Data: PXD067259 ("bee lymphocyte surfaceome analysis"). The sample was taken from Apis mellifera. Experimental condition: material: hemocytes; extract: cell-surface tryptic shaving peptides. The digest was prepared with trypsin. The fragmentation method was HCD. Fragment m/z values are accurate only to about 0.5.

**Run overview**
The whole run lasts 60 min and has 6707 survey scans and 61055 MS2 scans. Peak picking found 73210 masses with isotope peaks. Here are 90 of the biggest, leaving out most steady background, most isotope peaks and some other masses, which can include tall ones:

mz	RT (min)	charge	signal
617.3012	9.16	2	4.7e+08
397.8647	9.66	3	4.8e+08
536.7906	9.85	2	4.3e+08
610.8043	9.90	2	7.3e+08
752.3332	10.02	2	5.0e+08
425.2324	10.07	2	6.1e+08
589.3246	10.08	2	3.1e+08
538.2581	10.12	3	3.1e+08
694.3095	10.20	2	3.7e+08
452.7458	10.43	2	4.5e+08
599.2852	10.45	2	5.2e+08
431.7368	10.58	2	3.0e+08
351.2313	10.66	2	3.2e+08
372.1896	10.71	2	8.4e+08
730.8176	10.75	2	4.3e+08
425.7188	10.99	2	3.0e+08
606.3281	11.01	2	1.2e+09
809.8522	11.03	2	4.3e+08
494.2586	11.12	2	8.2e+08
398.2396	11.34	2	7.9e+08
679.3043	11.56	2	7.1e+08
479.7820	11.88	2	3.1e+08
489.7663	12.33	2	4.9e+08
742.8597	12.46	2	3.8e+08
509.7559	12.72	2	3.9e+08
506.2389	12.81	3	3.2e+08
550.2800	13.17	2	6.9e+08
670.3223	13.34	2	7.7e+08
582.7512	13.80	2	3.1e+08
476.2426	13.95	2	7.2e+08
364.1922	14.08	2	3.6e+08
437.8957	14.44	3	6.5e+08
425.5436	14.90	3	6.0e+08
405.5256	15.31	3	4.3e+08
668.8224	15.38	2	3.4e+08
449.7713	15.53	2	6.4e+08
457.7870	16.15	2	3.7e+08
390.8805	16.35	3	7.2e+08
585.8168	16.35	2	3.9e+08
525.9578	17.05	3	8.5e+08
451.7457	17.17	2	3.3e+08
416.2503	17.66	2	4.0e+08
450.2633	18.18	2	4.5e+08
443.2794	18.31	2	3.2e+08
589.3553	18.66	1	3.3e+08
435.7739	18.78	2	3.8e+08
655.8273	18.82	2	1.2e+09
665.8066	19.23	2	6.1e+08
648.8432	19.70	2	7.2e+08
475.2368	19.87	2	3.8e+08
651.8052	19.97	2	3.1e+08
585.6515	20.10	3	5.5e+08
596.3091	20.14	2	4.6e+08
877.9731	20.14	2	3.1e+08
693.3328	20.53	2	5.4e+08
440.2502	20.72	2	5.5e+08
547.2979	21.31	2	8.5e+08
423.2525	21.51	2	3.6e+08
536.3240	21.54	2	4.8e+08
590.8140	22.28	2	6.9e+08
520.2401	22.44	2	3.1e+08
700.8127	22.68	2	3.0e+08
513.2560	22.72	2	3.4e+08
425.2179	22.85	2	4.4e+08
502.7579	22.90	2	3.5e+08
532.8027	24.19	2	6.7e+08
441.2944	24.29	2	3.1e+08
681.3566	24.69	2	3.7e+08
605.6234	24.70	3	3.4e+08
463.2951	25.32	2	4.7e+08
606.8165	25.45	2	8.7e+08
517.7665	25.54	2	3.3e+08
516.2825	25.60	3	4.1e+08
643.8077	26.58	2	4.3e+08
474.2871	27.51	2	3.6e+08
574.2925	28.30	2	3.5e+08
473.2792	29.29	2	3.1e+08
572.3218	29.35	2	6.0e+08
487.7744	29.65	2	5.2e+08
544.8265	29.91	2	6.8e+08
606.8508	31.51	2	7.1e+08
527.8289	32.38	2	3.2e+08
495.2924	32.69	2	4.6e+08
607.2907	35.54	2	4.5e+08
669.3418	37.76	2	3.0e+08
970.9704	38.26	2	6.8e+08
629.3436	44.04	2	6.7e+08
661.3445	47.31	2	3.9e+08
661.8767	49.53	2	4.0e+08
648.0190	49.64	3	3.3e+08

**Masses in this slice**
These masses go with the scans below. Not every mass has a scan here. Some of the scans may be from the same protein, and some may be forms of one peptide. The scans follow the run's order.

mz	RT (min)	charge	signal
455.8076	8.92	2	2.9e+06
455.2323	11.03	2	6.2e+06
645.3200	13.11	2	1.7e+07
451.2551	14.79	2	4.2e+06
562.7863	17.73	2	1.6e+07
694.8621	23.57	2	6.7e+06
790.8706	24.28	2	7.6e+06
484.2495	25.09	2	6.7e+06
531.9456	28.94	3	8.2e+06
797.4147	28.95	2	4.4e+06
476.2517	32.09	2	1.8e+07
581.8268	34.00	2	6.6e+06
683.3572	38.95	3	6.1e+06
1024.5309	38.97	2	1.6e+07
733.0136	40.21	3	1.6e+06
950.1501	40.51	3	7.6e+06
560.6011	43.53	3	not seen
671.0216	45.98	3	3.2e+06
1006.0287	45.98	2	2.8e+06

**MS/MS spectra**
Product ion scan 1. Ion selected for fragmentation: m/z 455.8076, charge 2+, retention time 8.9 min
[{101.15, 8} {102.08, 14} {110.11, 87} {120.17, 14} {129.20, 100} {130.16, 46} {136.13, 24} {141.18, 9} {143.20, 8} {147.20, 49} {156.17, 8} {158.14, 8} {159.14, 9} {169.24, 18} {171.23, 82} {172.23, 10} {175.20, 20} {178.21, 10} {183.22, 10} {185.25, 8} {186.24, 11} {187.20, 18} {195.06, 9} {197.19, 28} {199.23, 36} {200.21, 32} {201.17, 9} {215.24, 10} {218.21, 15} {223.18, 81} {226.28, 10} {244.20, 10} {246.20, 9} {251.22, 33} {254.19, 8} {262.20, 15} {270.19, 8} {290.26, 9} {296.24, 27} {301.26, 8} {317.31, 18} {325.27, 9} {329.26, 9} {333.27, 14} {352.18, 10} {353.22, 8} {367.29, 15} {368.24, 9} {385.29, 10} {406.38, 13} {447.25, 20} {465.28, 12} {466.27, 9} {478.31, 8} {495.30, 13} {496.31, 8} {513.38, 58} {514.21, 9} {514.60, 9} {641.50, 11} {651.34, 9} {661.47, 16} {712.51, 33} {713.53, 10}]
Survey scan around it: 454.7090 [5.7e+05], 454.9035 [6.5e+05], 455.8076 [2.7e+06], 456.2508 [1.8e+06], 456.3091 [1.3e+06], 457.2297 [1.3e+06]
Fragment ions:
mz,ion
147.20,y1 +K
218.21,y2 +A
317.31,y3 +V
513.38,y5 +PV
641.50,y6 +K
712.51,y7 +A
406.38,y8^2 +V
199.23,b2 +VV
270.19,b3 +A
495.30,b5 +KP
129.20,y1-H2O
171.23,a2
514.21,y5 iso1
713.53,y7 iso1
Possible identities:
1. VVAKPVVAK (near certain)
From: 60S ribosomal protein L23a (409637, A0A7M7R3T9)

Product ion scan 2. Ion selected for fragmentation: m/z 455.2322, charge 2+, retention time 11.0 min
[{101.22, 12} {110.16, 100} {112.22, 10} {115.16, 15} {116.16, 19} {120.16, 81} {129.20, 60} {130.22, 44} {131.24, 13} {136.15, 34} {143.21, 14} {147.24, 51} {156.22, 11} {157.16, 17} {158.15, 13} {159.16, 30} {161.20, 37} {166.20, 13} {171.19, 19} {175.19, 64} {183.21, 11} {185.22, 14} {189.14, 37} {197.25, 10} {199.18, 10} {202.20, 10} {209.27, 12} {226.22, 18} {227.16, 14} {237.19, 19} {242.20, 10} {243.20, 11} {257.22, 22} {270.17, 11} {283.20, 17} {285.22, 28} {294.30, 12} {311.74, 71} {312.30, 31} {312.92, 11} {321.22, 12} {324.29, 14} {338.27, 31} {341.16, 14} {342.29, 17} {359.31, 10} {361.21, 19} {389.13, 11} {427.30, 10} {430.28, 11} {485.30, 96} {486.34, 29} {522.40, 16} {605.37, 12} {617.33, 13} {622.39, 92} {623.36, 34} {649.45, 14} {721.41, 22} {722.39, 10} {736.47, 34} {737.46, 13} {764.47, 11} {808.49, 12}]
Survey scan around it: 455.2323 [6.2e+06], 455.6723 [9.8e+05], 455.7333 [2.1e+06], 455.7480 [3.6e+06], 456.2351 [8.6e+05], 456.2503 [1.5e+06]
Fragment ions:
mz,ion
175.19,y1 +R
338.27,y2 +Y
485.30,y3 +F
622.39,y4 +H
311.74,y4^2
721.41,y5 +V
361.21,y5^2
808.49,y6 +S
189.14,b2 +TS
157.16,y1-H2O
321.22,y2-NH3
605.37,y4-NH3
171.19,b2-H2O
270.17,b3-H2O
161.20,a2
110.16,imm(H)
120.16,imm(F)
136.15,imm(Y)
486.34,y3 iso1
623.36,y4 iso1
722.39,y5 iso1
Possible identities:
1. TSVHFYR (near certain)
From: 60S ribosomal protein L23a (409637, A0A7M7R3T9)

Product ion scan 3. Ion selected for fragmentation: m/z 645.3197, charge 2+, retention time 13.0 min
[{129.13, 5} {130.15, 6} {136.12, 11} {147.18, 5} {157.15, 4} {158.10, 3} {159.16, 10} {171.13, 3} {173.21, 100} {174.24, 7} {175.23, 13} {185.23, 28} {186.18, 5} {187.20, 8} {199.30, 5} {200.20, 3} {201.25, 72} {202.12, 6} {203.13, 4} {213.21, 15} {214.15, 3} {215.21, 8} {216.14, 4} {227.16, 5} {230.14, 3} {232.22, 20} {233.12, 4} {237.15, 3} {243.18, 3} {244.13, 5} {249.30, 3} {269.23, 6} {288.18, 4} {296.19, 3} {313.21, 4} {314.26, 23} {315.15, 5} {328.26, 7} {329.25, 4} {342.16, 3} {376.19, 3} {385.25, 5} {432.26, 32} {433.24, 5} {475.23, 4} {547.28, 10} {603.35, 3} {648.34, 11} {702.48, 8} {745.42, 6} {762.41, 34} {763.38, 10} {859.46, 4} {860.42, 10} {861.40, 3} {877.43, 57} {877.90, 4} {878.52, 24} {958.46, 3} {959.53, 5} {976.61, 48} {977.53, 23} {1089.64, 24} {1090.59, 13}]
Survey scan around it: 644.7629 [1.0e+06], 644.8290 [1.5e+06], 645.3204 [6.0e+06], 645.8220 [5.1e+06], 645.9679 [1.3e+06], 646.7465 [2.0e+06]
Fragment ions:
mz,ion
175.23,y1 +R
232.22,y2 +G
432.26,y4 +AE
547.28,y5 +D
648.34,y6 +T
762.41,y7 +N
877.43,y8 +D
976.61,y9 +V
1089.64,y10 +I
201.25,b2 +SI
314.26,b3 +I
157.15,y1-H2O
215.21,y2-NH3
745.42,y7-NH3
859.46,y8-H2O
860.42,y8-NH3
958.46,y9-H2O
959.53,y9-NH3
296.19,b3-H2O
173.21,a2
385.25,a4
433.24,y4 iso1
763.38,y7 iso1
861.40,y8-NH3 iso1
977.53,y9 iso1
1090.59,y10 iso1
Possible identities:
1. SIIVDNTDAEGR (near certain)
From: Cytosol aminopeptidase (LOC552109, A0A7M7IS14)

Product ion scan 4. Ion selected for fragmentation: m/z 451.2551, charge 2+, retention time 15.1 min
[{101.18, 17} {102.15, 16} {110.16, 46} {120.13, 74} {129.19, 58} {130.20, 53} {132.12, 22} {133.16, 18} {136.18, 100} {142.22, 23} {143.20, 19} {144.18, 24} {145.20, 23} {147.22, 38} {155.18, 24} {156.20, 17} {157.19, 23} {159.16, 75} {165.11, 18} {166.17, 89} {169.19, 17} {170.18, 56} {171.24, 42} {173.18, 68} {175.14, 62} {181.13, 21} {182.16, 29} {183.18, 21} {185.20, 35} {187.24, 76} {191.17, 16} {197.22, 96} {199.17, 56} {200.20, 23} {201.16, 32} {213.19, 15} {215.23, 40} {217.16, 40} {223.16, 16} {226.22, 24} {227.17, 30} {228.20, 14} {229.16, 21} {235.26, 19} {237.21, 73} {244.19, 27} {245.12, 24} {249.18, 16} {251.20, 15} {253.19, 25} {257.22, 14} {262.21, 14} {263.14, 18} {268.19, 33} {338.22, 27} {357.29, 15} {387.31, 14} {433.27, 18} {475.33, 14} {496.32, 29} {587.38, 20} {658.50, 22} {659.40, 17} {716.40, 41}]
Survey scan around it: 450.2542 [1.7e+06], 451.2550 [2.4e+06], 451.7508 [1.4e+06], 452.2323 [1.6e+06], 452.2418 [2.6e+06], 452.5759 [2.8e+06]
Fragment ions: no ion series assigned
Possible identities: no confident match

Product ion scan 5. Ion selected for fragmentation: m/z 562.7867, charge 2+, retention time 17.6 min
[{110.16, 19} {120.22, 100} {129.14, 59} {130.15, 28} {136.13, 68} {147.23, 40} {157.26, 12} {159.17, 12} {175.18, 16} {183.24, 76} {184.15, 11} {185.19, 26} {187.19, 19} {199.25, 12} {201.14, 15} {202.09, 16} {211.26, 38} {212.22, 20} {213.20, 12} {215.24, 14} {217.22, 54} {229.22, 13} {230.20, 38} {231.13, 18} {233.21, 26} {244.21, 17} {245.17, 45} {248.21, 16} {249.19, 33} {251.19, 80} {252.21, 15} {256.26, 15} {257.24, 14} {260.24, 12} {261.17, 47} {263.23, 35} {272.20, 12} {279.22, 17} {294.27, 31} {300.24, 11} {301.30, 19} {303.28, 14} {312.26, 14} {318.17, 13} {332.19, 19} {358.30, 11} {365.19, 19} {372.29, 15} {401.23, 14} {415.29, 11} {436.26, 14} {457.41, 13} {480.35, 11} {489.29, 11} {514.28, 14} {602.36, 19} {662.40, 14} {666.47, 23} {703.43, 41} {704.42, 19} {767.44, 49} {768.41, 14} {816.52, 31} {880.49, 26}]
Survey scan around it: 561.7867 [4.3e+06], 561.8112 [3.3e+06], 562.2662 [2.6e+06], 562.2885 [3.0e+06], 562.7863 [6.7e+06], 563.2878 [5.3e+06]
Fragment ions:
mz,ion
147.23,y1 +K
294.27,y2 +M(ox)
365.19,y3 +A
436.26,y4 +A
666.47,y6 +TE
767.44,y7 +T
880.49,y8 +L
245.17,b2 +FP
358.30,b3 +L
129.14,y1-H2O
217.22,a2
768.41,y7 iso1
Possible identities:
1. FPLTTEAAM(ox)K (near certain)
From: 60S ribosomal protein L23a (409637, A0A7M7R3T9)

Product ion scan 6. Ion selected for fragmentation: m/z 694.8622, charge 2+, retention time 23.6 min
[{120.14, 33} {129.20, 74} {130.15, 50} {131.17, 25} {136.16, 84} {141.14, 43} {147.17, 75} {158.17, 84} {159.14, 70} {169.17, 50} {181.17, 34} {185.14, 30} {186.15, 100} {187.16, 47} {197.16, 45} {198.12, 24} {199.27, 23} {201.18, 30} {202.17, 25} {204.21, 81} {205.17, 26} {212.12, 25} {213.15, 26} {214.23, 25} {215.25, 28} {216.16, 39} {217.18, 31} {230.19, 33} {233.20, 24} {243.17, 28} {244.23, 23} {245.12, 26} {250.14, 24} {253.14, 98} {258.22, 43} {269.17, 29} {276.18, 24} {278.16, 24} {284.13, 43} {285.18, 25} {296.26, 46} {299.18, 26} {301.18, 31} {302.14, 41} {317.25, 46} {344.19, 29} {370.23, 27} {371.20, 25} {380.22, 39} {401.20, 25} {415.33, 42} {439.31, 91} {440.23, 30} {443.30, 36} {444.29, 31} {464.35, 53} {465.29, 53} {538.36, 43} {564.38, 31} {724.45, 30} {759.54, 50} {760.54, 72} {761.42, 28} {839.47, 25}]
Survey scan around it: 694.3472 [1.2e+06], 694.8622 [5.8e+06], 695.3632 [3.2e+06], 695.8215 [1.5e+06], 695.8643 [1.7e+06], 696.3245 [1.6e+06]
Fragment ions:
mz,ion
147.17,y1 +K
204.21,y2 +G
317.25,y3 +I
464.35,y4 +F
759.54,y7 +PVV
186.15,b2 +NA
301.18,b3 +D
415.33,b4 +N
129.20,y1-H2O
299.18,y3-H2O
284.13,b3-NH3
158.17,a2
120.14,imm(F)
Possible identities:
1. NADNSQPVVFIGK (near certain)
From: Cytosol aminopeptidase (LOC552109, A0A7M7IS14)

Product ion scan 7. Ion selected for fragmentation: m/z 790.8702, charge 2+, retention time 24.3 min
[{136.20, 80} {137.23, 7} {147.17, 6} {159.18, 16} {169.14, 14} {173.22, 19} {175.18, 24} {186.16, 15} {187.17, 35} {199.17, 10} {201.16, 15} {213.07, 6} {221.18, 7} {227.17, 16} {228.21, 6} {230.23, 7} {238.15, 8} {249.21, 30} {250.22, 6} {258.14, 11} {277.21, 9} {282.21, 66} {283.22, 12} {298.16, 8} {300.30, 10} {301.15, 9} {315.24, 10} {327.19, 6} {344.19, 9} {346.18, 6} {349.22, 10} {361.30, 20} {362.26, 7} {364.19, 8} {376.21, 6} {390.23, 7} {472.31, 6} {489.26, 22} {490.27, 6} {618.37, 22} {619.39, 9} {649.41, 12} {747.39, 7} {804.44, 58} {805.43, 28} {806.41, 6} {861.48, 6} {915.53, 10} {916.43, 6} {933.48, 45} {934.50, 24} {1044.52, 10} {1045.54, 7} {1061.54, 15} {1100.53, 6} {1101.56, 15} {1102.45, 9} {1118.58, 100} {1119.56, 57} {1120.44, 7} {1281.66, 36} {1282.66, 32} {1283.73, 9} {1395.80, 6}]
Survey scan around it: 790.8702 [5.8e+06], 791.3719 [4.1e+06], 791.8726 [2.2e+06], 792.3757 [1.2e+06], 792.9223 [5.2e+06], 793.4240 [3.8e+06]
Fragment ions:
mz,ion
175.18,y1 +R
361.30,y2 +W
489.26,y3 +Q
618.37,y4 +E
747.39,y5 +E
804.44,y6 +G
933.48,y7 +E
1061.54,y8 +Q
1118.58,y9 +G
1281.66,y10 +Y
187.17,b2 +VS
300.30,b3 +L
344.19,y2-NH3
472.31,y3-NH3
915.53,y7-H2O
1044.52,y8-NH3
1100.53,y9-H2O
1101.56,y9-NH3
169.14,b2-H2O
282.21,b3-H2O
136.20,imm(Y)
362.26,y2 iso1
490.27,y3 iso1
619.39,y4 iso1
805.43,y6 iso1
934.50,y7 iso1
1045.54,y8-NH3 iso1
1102.45,y9-NH3 iso1
1119.56,y9 iso1
1282.66,y10 iso1
Possible identities:
1. VSLYGQEGEEQWR (near certain)
From: Cytosol aminopeptidase (LOC552109, A0A7M7IS14)

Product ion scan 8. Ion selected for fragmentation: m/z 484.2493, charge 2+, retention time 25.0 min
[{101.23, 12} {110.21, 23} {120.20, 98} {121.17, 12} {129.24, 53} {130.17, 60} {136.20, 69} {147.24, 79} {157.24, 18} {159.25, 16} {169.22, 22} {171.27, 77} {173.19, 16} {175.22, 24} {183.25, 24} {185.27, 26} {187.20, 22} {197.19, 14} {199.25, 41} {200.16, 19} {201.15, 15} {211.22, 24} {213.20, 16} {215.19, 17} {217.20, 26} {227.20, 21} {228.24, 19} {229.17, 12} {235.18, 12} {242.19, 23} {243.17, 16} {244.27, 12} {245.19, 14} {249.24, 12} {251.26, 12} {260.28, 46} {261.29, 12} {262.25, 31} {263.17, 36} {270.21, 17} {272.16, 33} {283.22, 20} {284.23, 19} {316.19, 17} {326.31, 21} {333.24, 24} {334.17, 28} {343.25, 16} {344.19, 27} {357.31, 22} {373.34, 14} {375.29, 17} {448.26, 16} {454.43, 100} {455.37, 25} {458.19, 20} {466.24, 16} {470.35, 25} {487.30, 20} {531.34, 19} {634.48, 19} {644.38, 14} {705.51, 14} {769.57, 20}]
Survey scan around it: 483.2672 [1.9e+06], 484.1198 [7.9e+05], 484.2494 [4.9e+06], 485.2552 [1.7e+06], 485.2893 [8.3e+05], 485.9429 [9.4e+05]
Fragment ions:
mz,ion
147.24,y1 +K
260.28,y2 +I
373.34,y3 +I
487.30,y4 +N
634.48,y5 +F
705.51,y6 +A
263.17,b2 +M(ox)D
334.17,b3 +A
129.24,y1-H2O
242.19,y2-H2O
245.19,b2-H2O
316.19,b3-H2O
235.18,a2
120.20,imm(F)
Possible identities:
1. M(ox)DAFNIIK (near certain)
From: 60S ribosomal protein L23a (409637, A0A7M7R3T9)

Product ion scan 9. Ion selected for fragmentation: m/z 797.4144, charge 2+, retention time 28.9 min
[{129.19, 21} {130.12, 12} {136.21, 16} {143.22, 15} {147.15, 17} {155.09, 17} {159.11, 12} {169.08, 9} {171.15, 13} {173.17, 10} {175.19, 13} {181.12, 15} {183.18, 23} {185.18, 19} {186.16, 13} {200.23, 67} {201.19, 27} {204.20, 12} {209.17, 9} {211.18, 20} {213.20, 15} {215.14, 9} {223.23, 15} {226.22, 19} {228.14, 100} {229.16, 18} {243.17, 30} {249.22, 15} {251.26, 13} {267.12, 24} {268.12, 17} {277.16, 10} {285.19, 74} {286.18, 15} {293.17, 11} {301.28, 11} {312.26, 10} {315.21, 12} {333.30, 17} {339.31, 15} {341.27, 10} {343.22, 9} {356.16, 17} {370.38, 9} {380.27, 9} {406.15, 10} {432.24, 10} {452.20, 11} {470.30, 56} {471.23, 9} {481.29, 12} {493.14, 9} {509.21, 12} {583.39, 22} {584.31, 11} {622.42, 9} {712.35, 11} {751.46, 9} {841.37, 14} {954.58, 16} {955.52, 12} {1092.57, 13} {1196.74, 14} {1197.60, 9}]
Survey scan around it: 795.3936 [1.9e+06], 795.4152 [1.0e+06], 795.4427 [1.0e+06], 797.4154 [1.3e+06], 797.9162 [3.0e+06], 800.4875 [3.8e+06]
Fragment ions:
mz,ion
147.15,y1 +K
204.20,y2 +G
333.30,y3 +E
470.30,y4 +H
583.39,y5 +I
712.35,y6 +E
841.37,y7 +E
954.58,y8 +L
1196.74,y10 +NQ
228.14,b2 +NL
285.19,b3 +G
129.19,y1-H2O
315.21,y3-H2O
211.18,b2-NH3
267.12,b3-H2O
380.27,b4-H2O
622.42,b6-H2O
200.23,a2
370.38,a4
471.23,y4 iso1
584.31,y5 iso1
955.52,y8 iso1
1197.60,y10 iso1
Possible identities:
1. NLGINQLEEIHEGK (near certain)
From: Cytosol aminopeptidase (LOC552109, A0A7M7IS14)

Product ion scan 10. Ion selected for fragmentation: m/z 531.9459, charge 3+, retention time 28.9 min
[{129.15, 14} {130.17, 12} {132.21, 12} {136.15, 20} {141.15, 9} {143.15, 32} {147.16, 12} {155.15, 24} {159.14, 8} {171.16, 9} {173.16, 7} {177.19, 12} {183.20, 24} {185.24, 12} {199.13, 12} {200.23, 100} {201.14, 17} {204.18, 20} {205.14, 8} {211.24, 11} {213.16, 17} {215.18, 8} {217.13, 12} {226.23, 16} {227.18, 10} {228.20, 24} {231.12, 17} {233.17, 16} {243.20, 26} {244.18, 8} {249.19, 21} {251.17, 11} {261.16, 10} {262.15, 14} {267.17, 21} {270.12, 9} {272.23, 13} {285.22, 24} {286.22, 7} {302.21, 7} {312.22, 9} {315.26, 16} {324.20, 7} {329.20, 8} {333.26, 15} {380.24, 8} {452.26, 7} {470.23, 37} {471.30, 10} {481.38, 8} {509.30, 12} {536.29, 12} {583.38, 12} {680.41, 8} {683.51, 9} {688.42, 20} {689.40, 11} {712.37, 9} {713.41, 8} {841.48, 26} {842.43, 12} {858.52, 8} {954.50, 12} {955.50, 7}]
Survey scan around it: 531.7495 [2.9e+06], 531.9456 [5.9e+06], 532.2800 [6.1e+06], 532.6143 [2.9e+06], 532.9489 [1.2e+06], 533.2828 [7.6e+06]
The same neutral mass as scan 9, in a different charge state and at about the same time. Shared peaks include scan 9's y1, y2, y3, y4, y5, y6, y7 and y8.
Fragment ions:
mz,ion
147.16,y1 +K
204.18,y2 +G
333.26,y3 +E
470.23,y4 +H
583.38,y5 +I
712.37,y6 +E
841.48,y7 +E
954.50,y8 +L
228.20,b2 +NL
285.22,b3 +G
143.15,b3^2
129.15,y1-H2O
315.26,y3-H2O
452.26,y4-H2O
267.17,b3-H2O
380.24,b4-H2O
200.23,a2
471.30,y4 iso1
842.43,y7 iso1
955.50,y8 iso1
Possible identities:
1. NLGINQLEEIHEGK (near certain)
From: Cytosol aminopeptidase (LOC552109, A0A7M7IS14)

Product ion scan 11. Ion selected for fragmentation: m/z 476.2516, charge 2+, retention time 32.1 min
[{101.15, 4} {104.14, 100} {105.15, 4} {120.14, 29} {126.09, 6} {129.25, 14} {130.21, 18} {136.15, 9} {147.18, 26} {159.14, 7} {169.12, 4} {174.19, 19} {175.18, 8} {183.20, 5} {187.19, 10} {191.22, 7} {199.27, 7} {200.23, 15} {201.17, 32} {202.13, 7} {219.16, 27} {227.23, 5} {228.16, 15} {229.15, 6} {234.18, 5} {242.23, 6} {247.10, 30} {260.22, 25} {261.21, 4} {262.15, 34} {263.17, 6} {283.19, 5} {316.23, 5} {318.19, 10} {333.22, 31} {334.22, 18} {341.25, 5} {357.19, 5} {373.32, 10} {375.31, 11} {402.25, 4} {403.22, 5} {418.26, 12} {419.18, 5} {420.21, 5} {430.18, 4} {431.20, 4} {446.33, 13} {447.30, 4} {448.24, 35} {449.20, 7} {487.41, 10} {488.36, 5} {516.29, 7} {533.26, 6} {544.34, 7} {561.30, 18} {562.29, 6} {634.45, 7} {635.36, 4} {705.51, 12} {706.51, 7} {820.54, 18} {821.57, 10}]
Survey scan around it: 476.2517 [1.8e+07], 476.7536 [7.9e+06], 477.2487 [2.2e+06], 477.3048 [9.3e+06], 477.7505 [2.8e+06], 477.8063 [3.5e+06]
Compared with scan 8, this peptide measures about 16.00 Da lighter. Shared peaks include scan 8's y1, y2, y3, y4, y5 and y6. Moved by the same mass: scan 8's b2 to 247.10, b3 to 318.19.
Fragment ions:
mz,ion
147.18,y1 +K
260.22,y2 +I
373.32,y3 +I
487.41,y4 +N
634.45,y5 +F
705.51,y6 +A
820.54,y7 +D
247.10,b2 +MD
318.19,b3 +A
129.25,y1-H2O
130.21,y1-NH3
242.23,y2-H2O
561.30,b5-H2O
219.16,a2
120.14,imm(F)
635.36,y5 iso1
706.51,y6 iso1
821.57,y7 iso1
Possible identities:
1. MDAFNIIK (near certain)
From: 60S ribosomal protein L23a (409637, A0A7M7R3T9)

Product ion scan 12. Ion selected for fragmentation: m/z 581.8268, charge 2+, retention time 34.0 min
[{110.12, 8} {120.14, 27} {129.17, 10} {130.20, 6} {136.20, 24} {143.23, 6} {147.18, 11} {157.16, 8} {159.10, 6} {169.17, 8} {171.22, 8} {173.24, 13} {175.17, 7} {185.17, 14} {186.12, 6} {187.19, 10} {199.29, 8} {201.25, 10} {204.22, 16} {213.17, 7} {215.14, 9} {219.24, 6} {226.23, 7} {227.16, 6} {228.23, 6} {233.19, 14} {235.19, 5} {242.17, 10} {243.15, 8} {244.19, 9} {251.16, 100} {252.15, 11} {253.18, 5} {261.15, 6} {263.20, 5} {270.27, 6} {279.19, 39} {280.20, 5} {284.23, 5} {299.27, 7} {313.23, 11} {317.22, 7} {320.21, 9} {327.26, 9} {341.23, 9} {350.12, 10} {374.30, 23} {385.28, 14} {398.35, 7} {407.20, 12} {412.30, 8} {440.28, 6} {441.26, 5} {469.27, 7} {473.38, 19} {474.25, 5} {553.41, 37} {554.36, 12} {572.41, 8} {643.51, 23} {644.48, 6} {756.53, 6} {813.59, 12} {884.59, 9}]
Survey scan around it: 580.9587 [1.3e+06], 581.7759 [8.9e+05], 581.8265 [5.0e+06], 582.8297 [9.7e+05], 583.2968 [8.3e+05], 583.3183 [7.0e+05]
Fragment ions:
mz,ion
147.18,y1 +K
204.22,y2 +G
317.22,y3 +L
374.30,y4 +G
473.38,y5 +V
572.41,y6 +V
643.51,y7 +A
756.53,y8 +I
813.59,y9 +G
884.59,y10 +A
279.19,b2 +DY
350.12,b3 +A
407.20,b4 +G
129.17,y1-H2O
187.19,y2-NH3
299.27,y3-H2O
261.15,b2-H2O
251.16,a2
136.20,imm(Y)
474.25,y5 iso1
644.48,y7 iso1
Possible identities:
1. DYAGIAVVGLGK (near certain)
From: Cytosol aminopeptidase (LOC552109, A0A7M7IS14)

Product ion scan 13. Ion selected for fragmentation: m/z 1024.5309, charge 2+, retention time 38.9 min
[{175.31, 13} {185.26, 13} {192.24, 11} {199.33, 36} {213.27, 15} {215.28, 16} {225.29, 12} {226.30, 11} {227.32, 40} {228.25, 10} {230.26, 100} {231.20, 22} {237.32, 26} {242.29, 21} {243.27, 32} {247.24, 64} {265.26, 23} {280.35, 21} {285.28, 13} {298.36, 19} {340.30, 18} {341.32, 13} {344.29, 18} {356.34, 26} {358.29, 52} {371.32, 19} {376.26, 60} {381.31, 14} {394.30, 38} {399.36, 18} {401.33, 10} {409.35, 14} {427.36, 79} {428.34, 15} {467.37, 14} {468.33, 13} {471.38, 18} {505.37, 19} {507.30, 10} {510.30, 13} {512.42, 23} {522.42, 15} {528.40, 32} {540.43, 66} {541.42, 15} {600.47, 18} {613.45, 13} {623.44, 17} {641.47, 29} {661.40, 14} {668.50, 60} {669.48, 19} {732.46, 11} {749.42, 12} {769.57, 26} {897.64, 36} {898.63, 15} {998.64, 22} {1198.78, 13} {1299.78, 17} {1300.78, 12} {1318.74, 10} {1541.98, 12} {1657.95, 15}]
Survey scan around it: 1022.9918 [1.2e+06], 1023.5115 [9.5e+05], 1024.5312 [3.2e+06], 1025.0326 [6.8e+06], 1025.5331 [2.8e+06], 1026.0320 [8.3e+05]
Fragment ions:
mz,ion
230.26,y2 +PN
358.29,y3 +K
471.38,y4 +L
600.47,y5 +E
897.64,y8 +PSI
998.64,y9 +T
1198.78,y11 +SI
1299.78,y12 +T
1541.98,y15 +GNA
265.26,b2 +YT
394.30,b3 +E
507.30,b4 +L
749.42,b7 +GNA
213.27,y2-NH3
340.30,y3-H2O
247.24,b2-H2O
376.26,b3-H2O
661.40,b6-NH3
732.46,b7-NH3
1318.74,b13-NH3
237.32,a2
898.63,y8 iso1
1300.78,y12 iso1
Possible identities:
1. YTELGNATSITPSIELKPN (near certain)
From: Cytochrome c oxidase subunit (100359409, A0A7M6US06)

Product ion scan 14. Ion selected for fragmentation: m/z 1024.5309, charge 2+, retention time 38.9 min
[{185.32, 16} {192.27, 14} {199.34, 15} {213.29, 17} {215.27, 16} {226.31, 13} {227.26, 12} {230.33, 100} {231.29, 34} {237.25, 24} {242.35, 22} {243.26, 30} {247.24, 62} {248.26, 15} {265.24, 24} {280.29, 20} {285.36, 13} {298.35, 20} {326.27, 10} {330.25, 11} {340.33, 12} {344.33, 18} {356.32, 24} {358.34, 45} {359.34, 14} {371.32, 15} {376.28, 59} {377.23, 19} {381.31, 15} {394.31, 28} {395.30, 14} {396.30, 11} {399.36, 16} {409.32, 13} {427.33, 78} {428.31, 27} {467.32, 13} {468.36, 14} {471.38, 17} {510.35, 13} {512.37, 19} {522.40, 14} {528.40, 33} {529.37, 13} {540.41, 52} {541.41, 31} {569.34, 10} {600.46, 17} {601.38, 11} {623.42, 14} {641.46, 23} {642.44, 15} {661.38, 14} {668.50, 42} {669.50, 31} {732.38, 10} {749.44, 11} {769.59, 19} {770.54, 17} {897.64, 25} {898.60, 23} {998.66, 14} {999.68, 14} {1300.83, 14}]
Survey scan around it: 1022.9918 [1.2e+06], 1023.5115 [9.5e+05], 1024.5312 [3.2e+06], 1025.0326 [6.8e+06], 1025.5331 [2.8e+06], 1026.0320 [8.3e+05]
The same precursor as scan 13 and at about the same time. The peaks in common include scan 13's b3, b7, y2, y3, y4, y5, y8 and y9.
Fragment ions:
mz,ion
230.33,y2 +PN
358.34,y3 +K
471.38,y4 +L
600.46,y5 +E
897.64,y8 +PSI
998.66,y9 +T
265.24,b2 +YT
394.31,b3 +E
749.44,b7
340.33,y3-H2O
247.24,b2-H2O
376.28,b3-H2O
661.38,b6-NH3
732.38,b7-NH3
237.25,a2
359.34,y3 iso1
377.23,b3-H2O iso1
Possible identities:
1. YTELGNATSITPSIELKPN (near certain)
From: Cytochrome c oxidase subunit (100359409, A0A7M6US06)

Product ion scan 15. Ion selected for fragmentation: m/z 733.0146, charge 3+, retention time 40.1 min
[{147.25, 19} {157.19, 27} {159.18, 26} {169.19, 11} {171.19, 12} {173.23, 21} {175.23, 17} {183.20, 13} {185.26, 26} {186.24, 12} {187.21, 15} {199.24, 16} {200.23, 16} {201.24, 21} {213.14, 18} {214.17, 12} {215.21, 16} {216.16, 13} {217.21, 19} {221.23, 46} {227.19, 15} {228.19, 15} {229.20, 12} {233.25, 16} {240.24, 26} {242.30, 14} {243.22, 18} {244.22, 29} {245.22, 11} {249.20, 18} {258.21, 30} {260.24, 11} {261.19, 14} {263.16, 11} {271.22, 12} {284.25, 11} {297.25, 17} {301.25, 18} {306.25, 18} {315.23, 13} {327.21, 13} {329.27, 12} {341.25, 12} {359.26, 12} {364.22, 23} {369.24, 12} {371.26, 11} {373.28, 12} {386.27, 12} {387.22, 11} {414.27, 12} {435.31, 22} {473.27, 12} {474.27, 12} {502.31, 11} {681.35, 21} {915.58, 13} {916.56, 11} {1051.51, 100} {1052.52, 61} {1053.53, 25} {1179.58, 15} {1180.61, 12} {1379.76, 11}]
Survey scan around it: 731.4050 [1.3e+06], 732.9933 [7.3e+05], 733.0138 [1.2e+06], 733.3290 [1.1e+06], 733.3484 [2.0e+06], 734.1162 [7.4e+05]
Fragment ions:
mz,ion
175.23,y1 +R
306.25,y2 +M
435.31,y3 +E
681.35,y5 +MD
341.25,y5^2
1051.51,y9
1179.58,y10 +K
1379.76,y12 +SL
157.19,b2 +GV
258.21,b3 +T
240.24,b3-H2O
502.31,b5-H2O
1052.52,y9 iso1
1180.61,y10 iso1
Possible identities:
1. GVTFDAGGISLKPSADMDEMR (very likely)
From: Cytosol aminopeptidase (LOC552109, A0A7M7IS14)

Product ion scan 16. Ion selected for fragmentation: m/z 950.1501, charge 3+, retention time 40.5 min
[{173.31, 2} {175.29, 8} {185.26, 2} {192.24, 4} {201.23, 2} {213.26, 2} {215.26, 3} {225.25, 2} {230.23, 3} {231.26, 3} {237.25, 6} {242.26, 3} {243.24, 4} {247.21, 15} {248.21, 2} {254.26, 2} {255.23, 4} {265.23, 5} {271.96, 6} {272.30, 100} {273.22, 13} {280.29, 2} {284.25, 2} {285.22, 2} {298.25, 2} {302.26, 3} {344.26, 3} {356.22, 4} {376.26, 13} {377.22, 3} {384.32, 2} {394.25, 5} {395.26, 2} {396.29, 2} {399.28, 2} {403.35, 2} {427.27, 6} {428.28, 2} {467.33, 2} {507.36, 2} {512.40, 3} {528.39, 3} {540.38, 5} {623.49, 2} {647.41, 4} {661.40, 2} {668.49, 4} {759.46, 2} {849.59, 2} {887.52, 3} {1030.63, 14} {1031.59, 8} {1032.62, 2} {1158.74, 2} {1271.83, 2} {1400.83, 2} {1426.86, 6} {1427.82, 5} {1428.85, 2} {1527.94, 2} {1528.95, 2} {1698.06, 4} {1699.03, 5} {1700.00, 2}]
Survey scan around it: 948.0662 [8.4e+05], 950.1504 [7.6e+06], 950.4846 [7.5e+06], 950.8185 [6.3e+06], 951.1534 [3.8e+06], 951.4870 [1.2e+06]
Against scan 13, this peptide measures about 800.38 Da heavier. Recurring here: that scan's b2, b3 and b4. Shifted by that mass: scan 13's y2 to 1030.63 (y9 here), y3 to 1158.74 (y10 here), y4 to 1271.83 (y11 here), y5 to 1400.83 (y12 here), y8 to 1698.06 (y15 here).
Fragment ions:
mz,ion
175.29,y1 +R
272.30,y2 +P
647.41,y5 +PYD
467.33,y8^2 +NTA
1030.63,y9 +P
1158.74,y10 +K
1271.83,y11 +L
1400.83,y12 +E
1698.06,y15 +PSI
849.59,y15^2
265.23,b2 +YT
394.25,b3 +E
507.36,b4 +L
668.49,b13^2
255.23,y2-NH3
247.21,b2-H2O
376.26,b3-H2O
237.25,a2
377.22,b3-H2O iso1
1031.59,y9 iso1
1699.03,y15 iso1
Possible identities:
1. YTELGNATSITPSIELKPNTAPYDPR (very likely)
From: Cytochrome c oxidase subunit (100359409, A0A7M6US06)

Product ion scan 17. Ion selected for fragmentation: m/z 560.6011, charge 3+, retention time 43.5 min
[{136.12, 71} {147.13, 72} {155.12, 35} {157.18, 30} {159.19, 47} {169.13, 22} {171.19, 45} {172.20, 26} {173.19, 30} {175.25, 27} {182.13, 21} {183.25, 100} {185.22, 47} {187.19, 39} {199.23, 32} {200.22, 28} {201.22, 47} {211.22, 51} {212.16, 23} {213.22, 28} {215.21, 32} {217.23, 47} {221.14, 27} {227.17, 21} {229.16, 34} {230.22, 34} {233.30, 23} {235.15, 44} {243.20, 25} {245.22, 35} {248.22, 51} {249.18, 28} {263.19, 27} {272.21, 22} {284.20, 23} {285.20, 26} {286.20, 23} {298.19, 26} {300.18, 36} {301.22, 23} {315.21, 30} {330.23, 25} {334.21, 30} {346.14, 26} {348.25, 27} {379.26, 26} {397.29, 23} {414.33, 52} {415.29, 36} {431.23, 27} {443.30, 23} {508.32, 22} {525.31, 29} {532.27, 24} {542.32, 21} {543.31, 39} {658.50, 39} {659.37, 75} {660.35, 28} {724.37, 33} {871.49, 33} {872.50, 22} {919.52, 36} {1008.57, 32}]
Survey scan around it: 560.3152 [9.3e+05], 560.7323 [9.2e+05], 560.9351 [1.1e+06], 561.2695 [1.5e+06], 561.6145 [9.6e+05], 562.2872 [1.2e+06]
Fragment ions:
mz,ion
147.13,y1 +K
248.22,y2 +T
379.26,y3 +M
508.32,y4 +E
724.37,y6 +TD
871.49,y7 +F
1008.57,y8 +H
245.22,b2 +FP
227.17,b2-H2O
217.23,a2
330.23,a3
159.19,imm(W)
872.50,y7 iso1
Possible identities:
1. FPLWQHFTDEMTK (near certain)
From: Cytosol aminopeptidase (LOC552109, A0A7M7IS14)

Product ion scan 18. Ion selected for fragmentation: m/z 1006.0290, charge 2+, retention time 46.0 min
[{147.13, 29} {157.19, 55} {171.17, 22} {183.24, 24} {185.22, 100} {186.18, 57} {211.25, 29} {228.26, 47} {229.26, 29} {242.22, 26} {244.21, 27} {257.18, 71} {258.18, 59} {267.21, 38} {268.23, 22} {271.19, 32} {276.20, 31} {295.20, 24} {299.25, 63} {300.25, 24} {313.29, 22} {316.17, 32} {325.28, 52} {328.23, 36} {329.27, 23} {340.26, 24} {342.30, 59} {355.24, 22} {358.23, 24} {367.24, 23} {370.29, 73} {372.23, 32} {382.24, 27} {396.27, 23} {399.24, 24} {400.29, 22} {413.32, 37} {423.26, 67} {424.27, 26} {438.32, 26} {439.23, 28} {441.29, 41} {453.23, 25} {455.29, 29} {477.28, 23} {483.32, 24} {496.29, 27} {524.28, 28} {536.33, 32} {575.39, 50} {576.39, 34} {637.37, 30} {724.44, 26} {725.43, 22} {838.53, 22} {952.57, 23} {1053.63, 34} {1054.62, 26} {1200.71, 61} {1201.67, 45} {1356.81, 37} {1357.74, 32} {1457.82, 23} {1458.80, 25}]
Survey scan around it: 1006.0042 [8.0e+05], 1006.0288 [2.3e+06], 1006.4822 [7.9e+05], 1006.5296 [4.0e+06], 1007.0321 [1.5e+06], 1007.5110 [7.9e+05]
Fragment ions:
mz,ion
147.13,y1 +K
276.20,y2 +E
423.26,y3 +F
536.33,y4 +L
724.44,y6 +ST
838.53,y7 +N
952.57,y8 +N
1053.63,y9 +T
1200.71,y10 +F
1356.81,y12 +GV
1457.82,y13 +T
185.22,b2 +IA
355.24,b4 +LG
483.32,b6 +GA
1458.80,b16-NH3
157.19,a2
455.29,a6
637.37,y5 or b8-H2O
424.27,y3 iso1
1054.62,y9 iso1
1201.67,y10 iso1
1357.74,y12 iso1
Possible identities:
1. IALGGAATGVFTNNSTLFEK (near certain)
From: Cytosol aminopeptidase (LOC552109, A0A7M7IS14)

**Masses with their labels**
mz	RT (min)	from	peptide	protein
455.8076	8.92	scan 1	VVAKPVVAK	60S ribosomal protein L23a (A0A7M7R3T9)
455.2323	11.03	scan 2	TSVHFYR	60S ribosomal protein L23a (A0A7M7R3T9)
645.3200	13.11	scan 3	SIIVDNTDAEGR	Cytosol aminopeptidase (A0A7M7IS14)
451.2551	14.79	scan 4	no label	-
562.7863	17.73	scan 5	FPLTTEAAM(ox)K	60S ribosomal protein L23a (A0A7M7R3T9)
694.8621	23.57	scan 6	NADNSQPVVFIGK	Cytosol aminopeptidase (A0A7M7IS14)
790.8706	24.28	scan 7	VSLYGQEGEEQWR	Cytosol aminopeptidase (A0A7M7IS14)
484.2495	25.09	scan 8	M(ox)DAFNIIK	60S ribosomal protein L23a (A0A7M7R3T9)
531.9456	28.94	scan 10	NLGINQLEEIHEGK	Cytosol aminopeptidase (A0A7M7IS14)
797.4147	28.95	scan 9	NLGINQLEEIHEGK	Cytosol aminopeptidase (A0A7M7IS14)
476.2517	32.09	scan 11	MDAFNIIK	60S ribosomal protein L23a (A0A7M7R3T9)
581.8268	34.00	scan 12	DYAGIAVVGLGK	Cytosol aminopeptidase (A0A7M7IS14)
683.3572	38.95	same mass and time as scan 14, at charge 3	YTELGNATSITPSIELKPN	Cytochrome c oxidase subunit (A0A7M6US06)
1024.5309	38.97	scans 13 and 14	YTELGNATSITPSIELKPN	Cytochrome c oxidase subunit (A0A7M6US06)
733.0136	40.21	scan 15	GVTFDAGGISLKPSADMDEMR	Cytosol aminopeptidase (A0A7M7IS14)
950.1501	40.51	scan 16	YTELGNATSITPSIELKPNTAPYDPR	Cytochrome c oxidase subunit (A0A7M6US06)
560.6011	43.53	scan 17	FPLWQHFTDEMTK	Cytosol aminopeptidase (A0A7M7IS14)
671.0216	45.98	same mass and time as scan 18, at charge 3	IALGGAATGVFTNNSTLFEK	Cytosol aminopeptidase (A0A7M7IS14)
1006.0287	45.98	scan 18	IALGGAATGVFTNNSTLFEK	Cytosol aminopeptidase (A0A7M7IS14)

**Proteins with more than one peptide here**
- Scans 1, 2, 5, 8 and 11: 4 peptides of 60S ribosomal protein L23a (409637, A0A7M7R3T9). These scans cover residues 74-82, 127-133 and 156-173 of its 241 residues.
- Scans 3, 6, 7, 9, 10, 12, 15, 17 and 18: 8 peptides of Cytosol aminopeptidase (LOC552109, A0A7M7IS14). These scans cover residues 87-98, 100-113, 172-184, 263-296, 350-361, 391-410 and 425-437 of its 511 residues.
- Scans 13, 14 and 16: 2 peptides of Cytochrome c oxidase subunit (100359409, A0A7M6US06). These scans cover residues 4-29 of its 92 residues.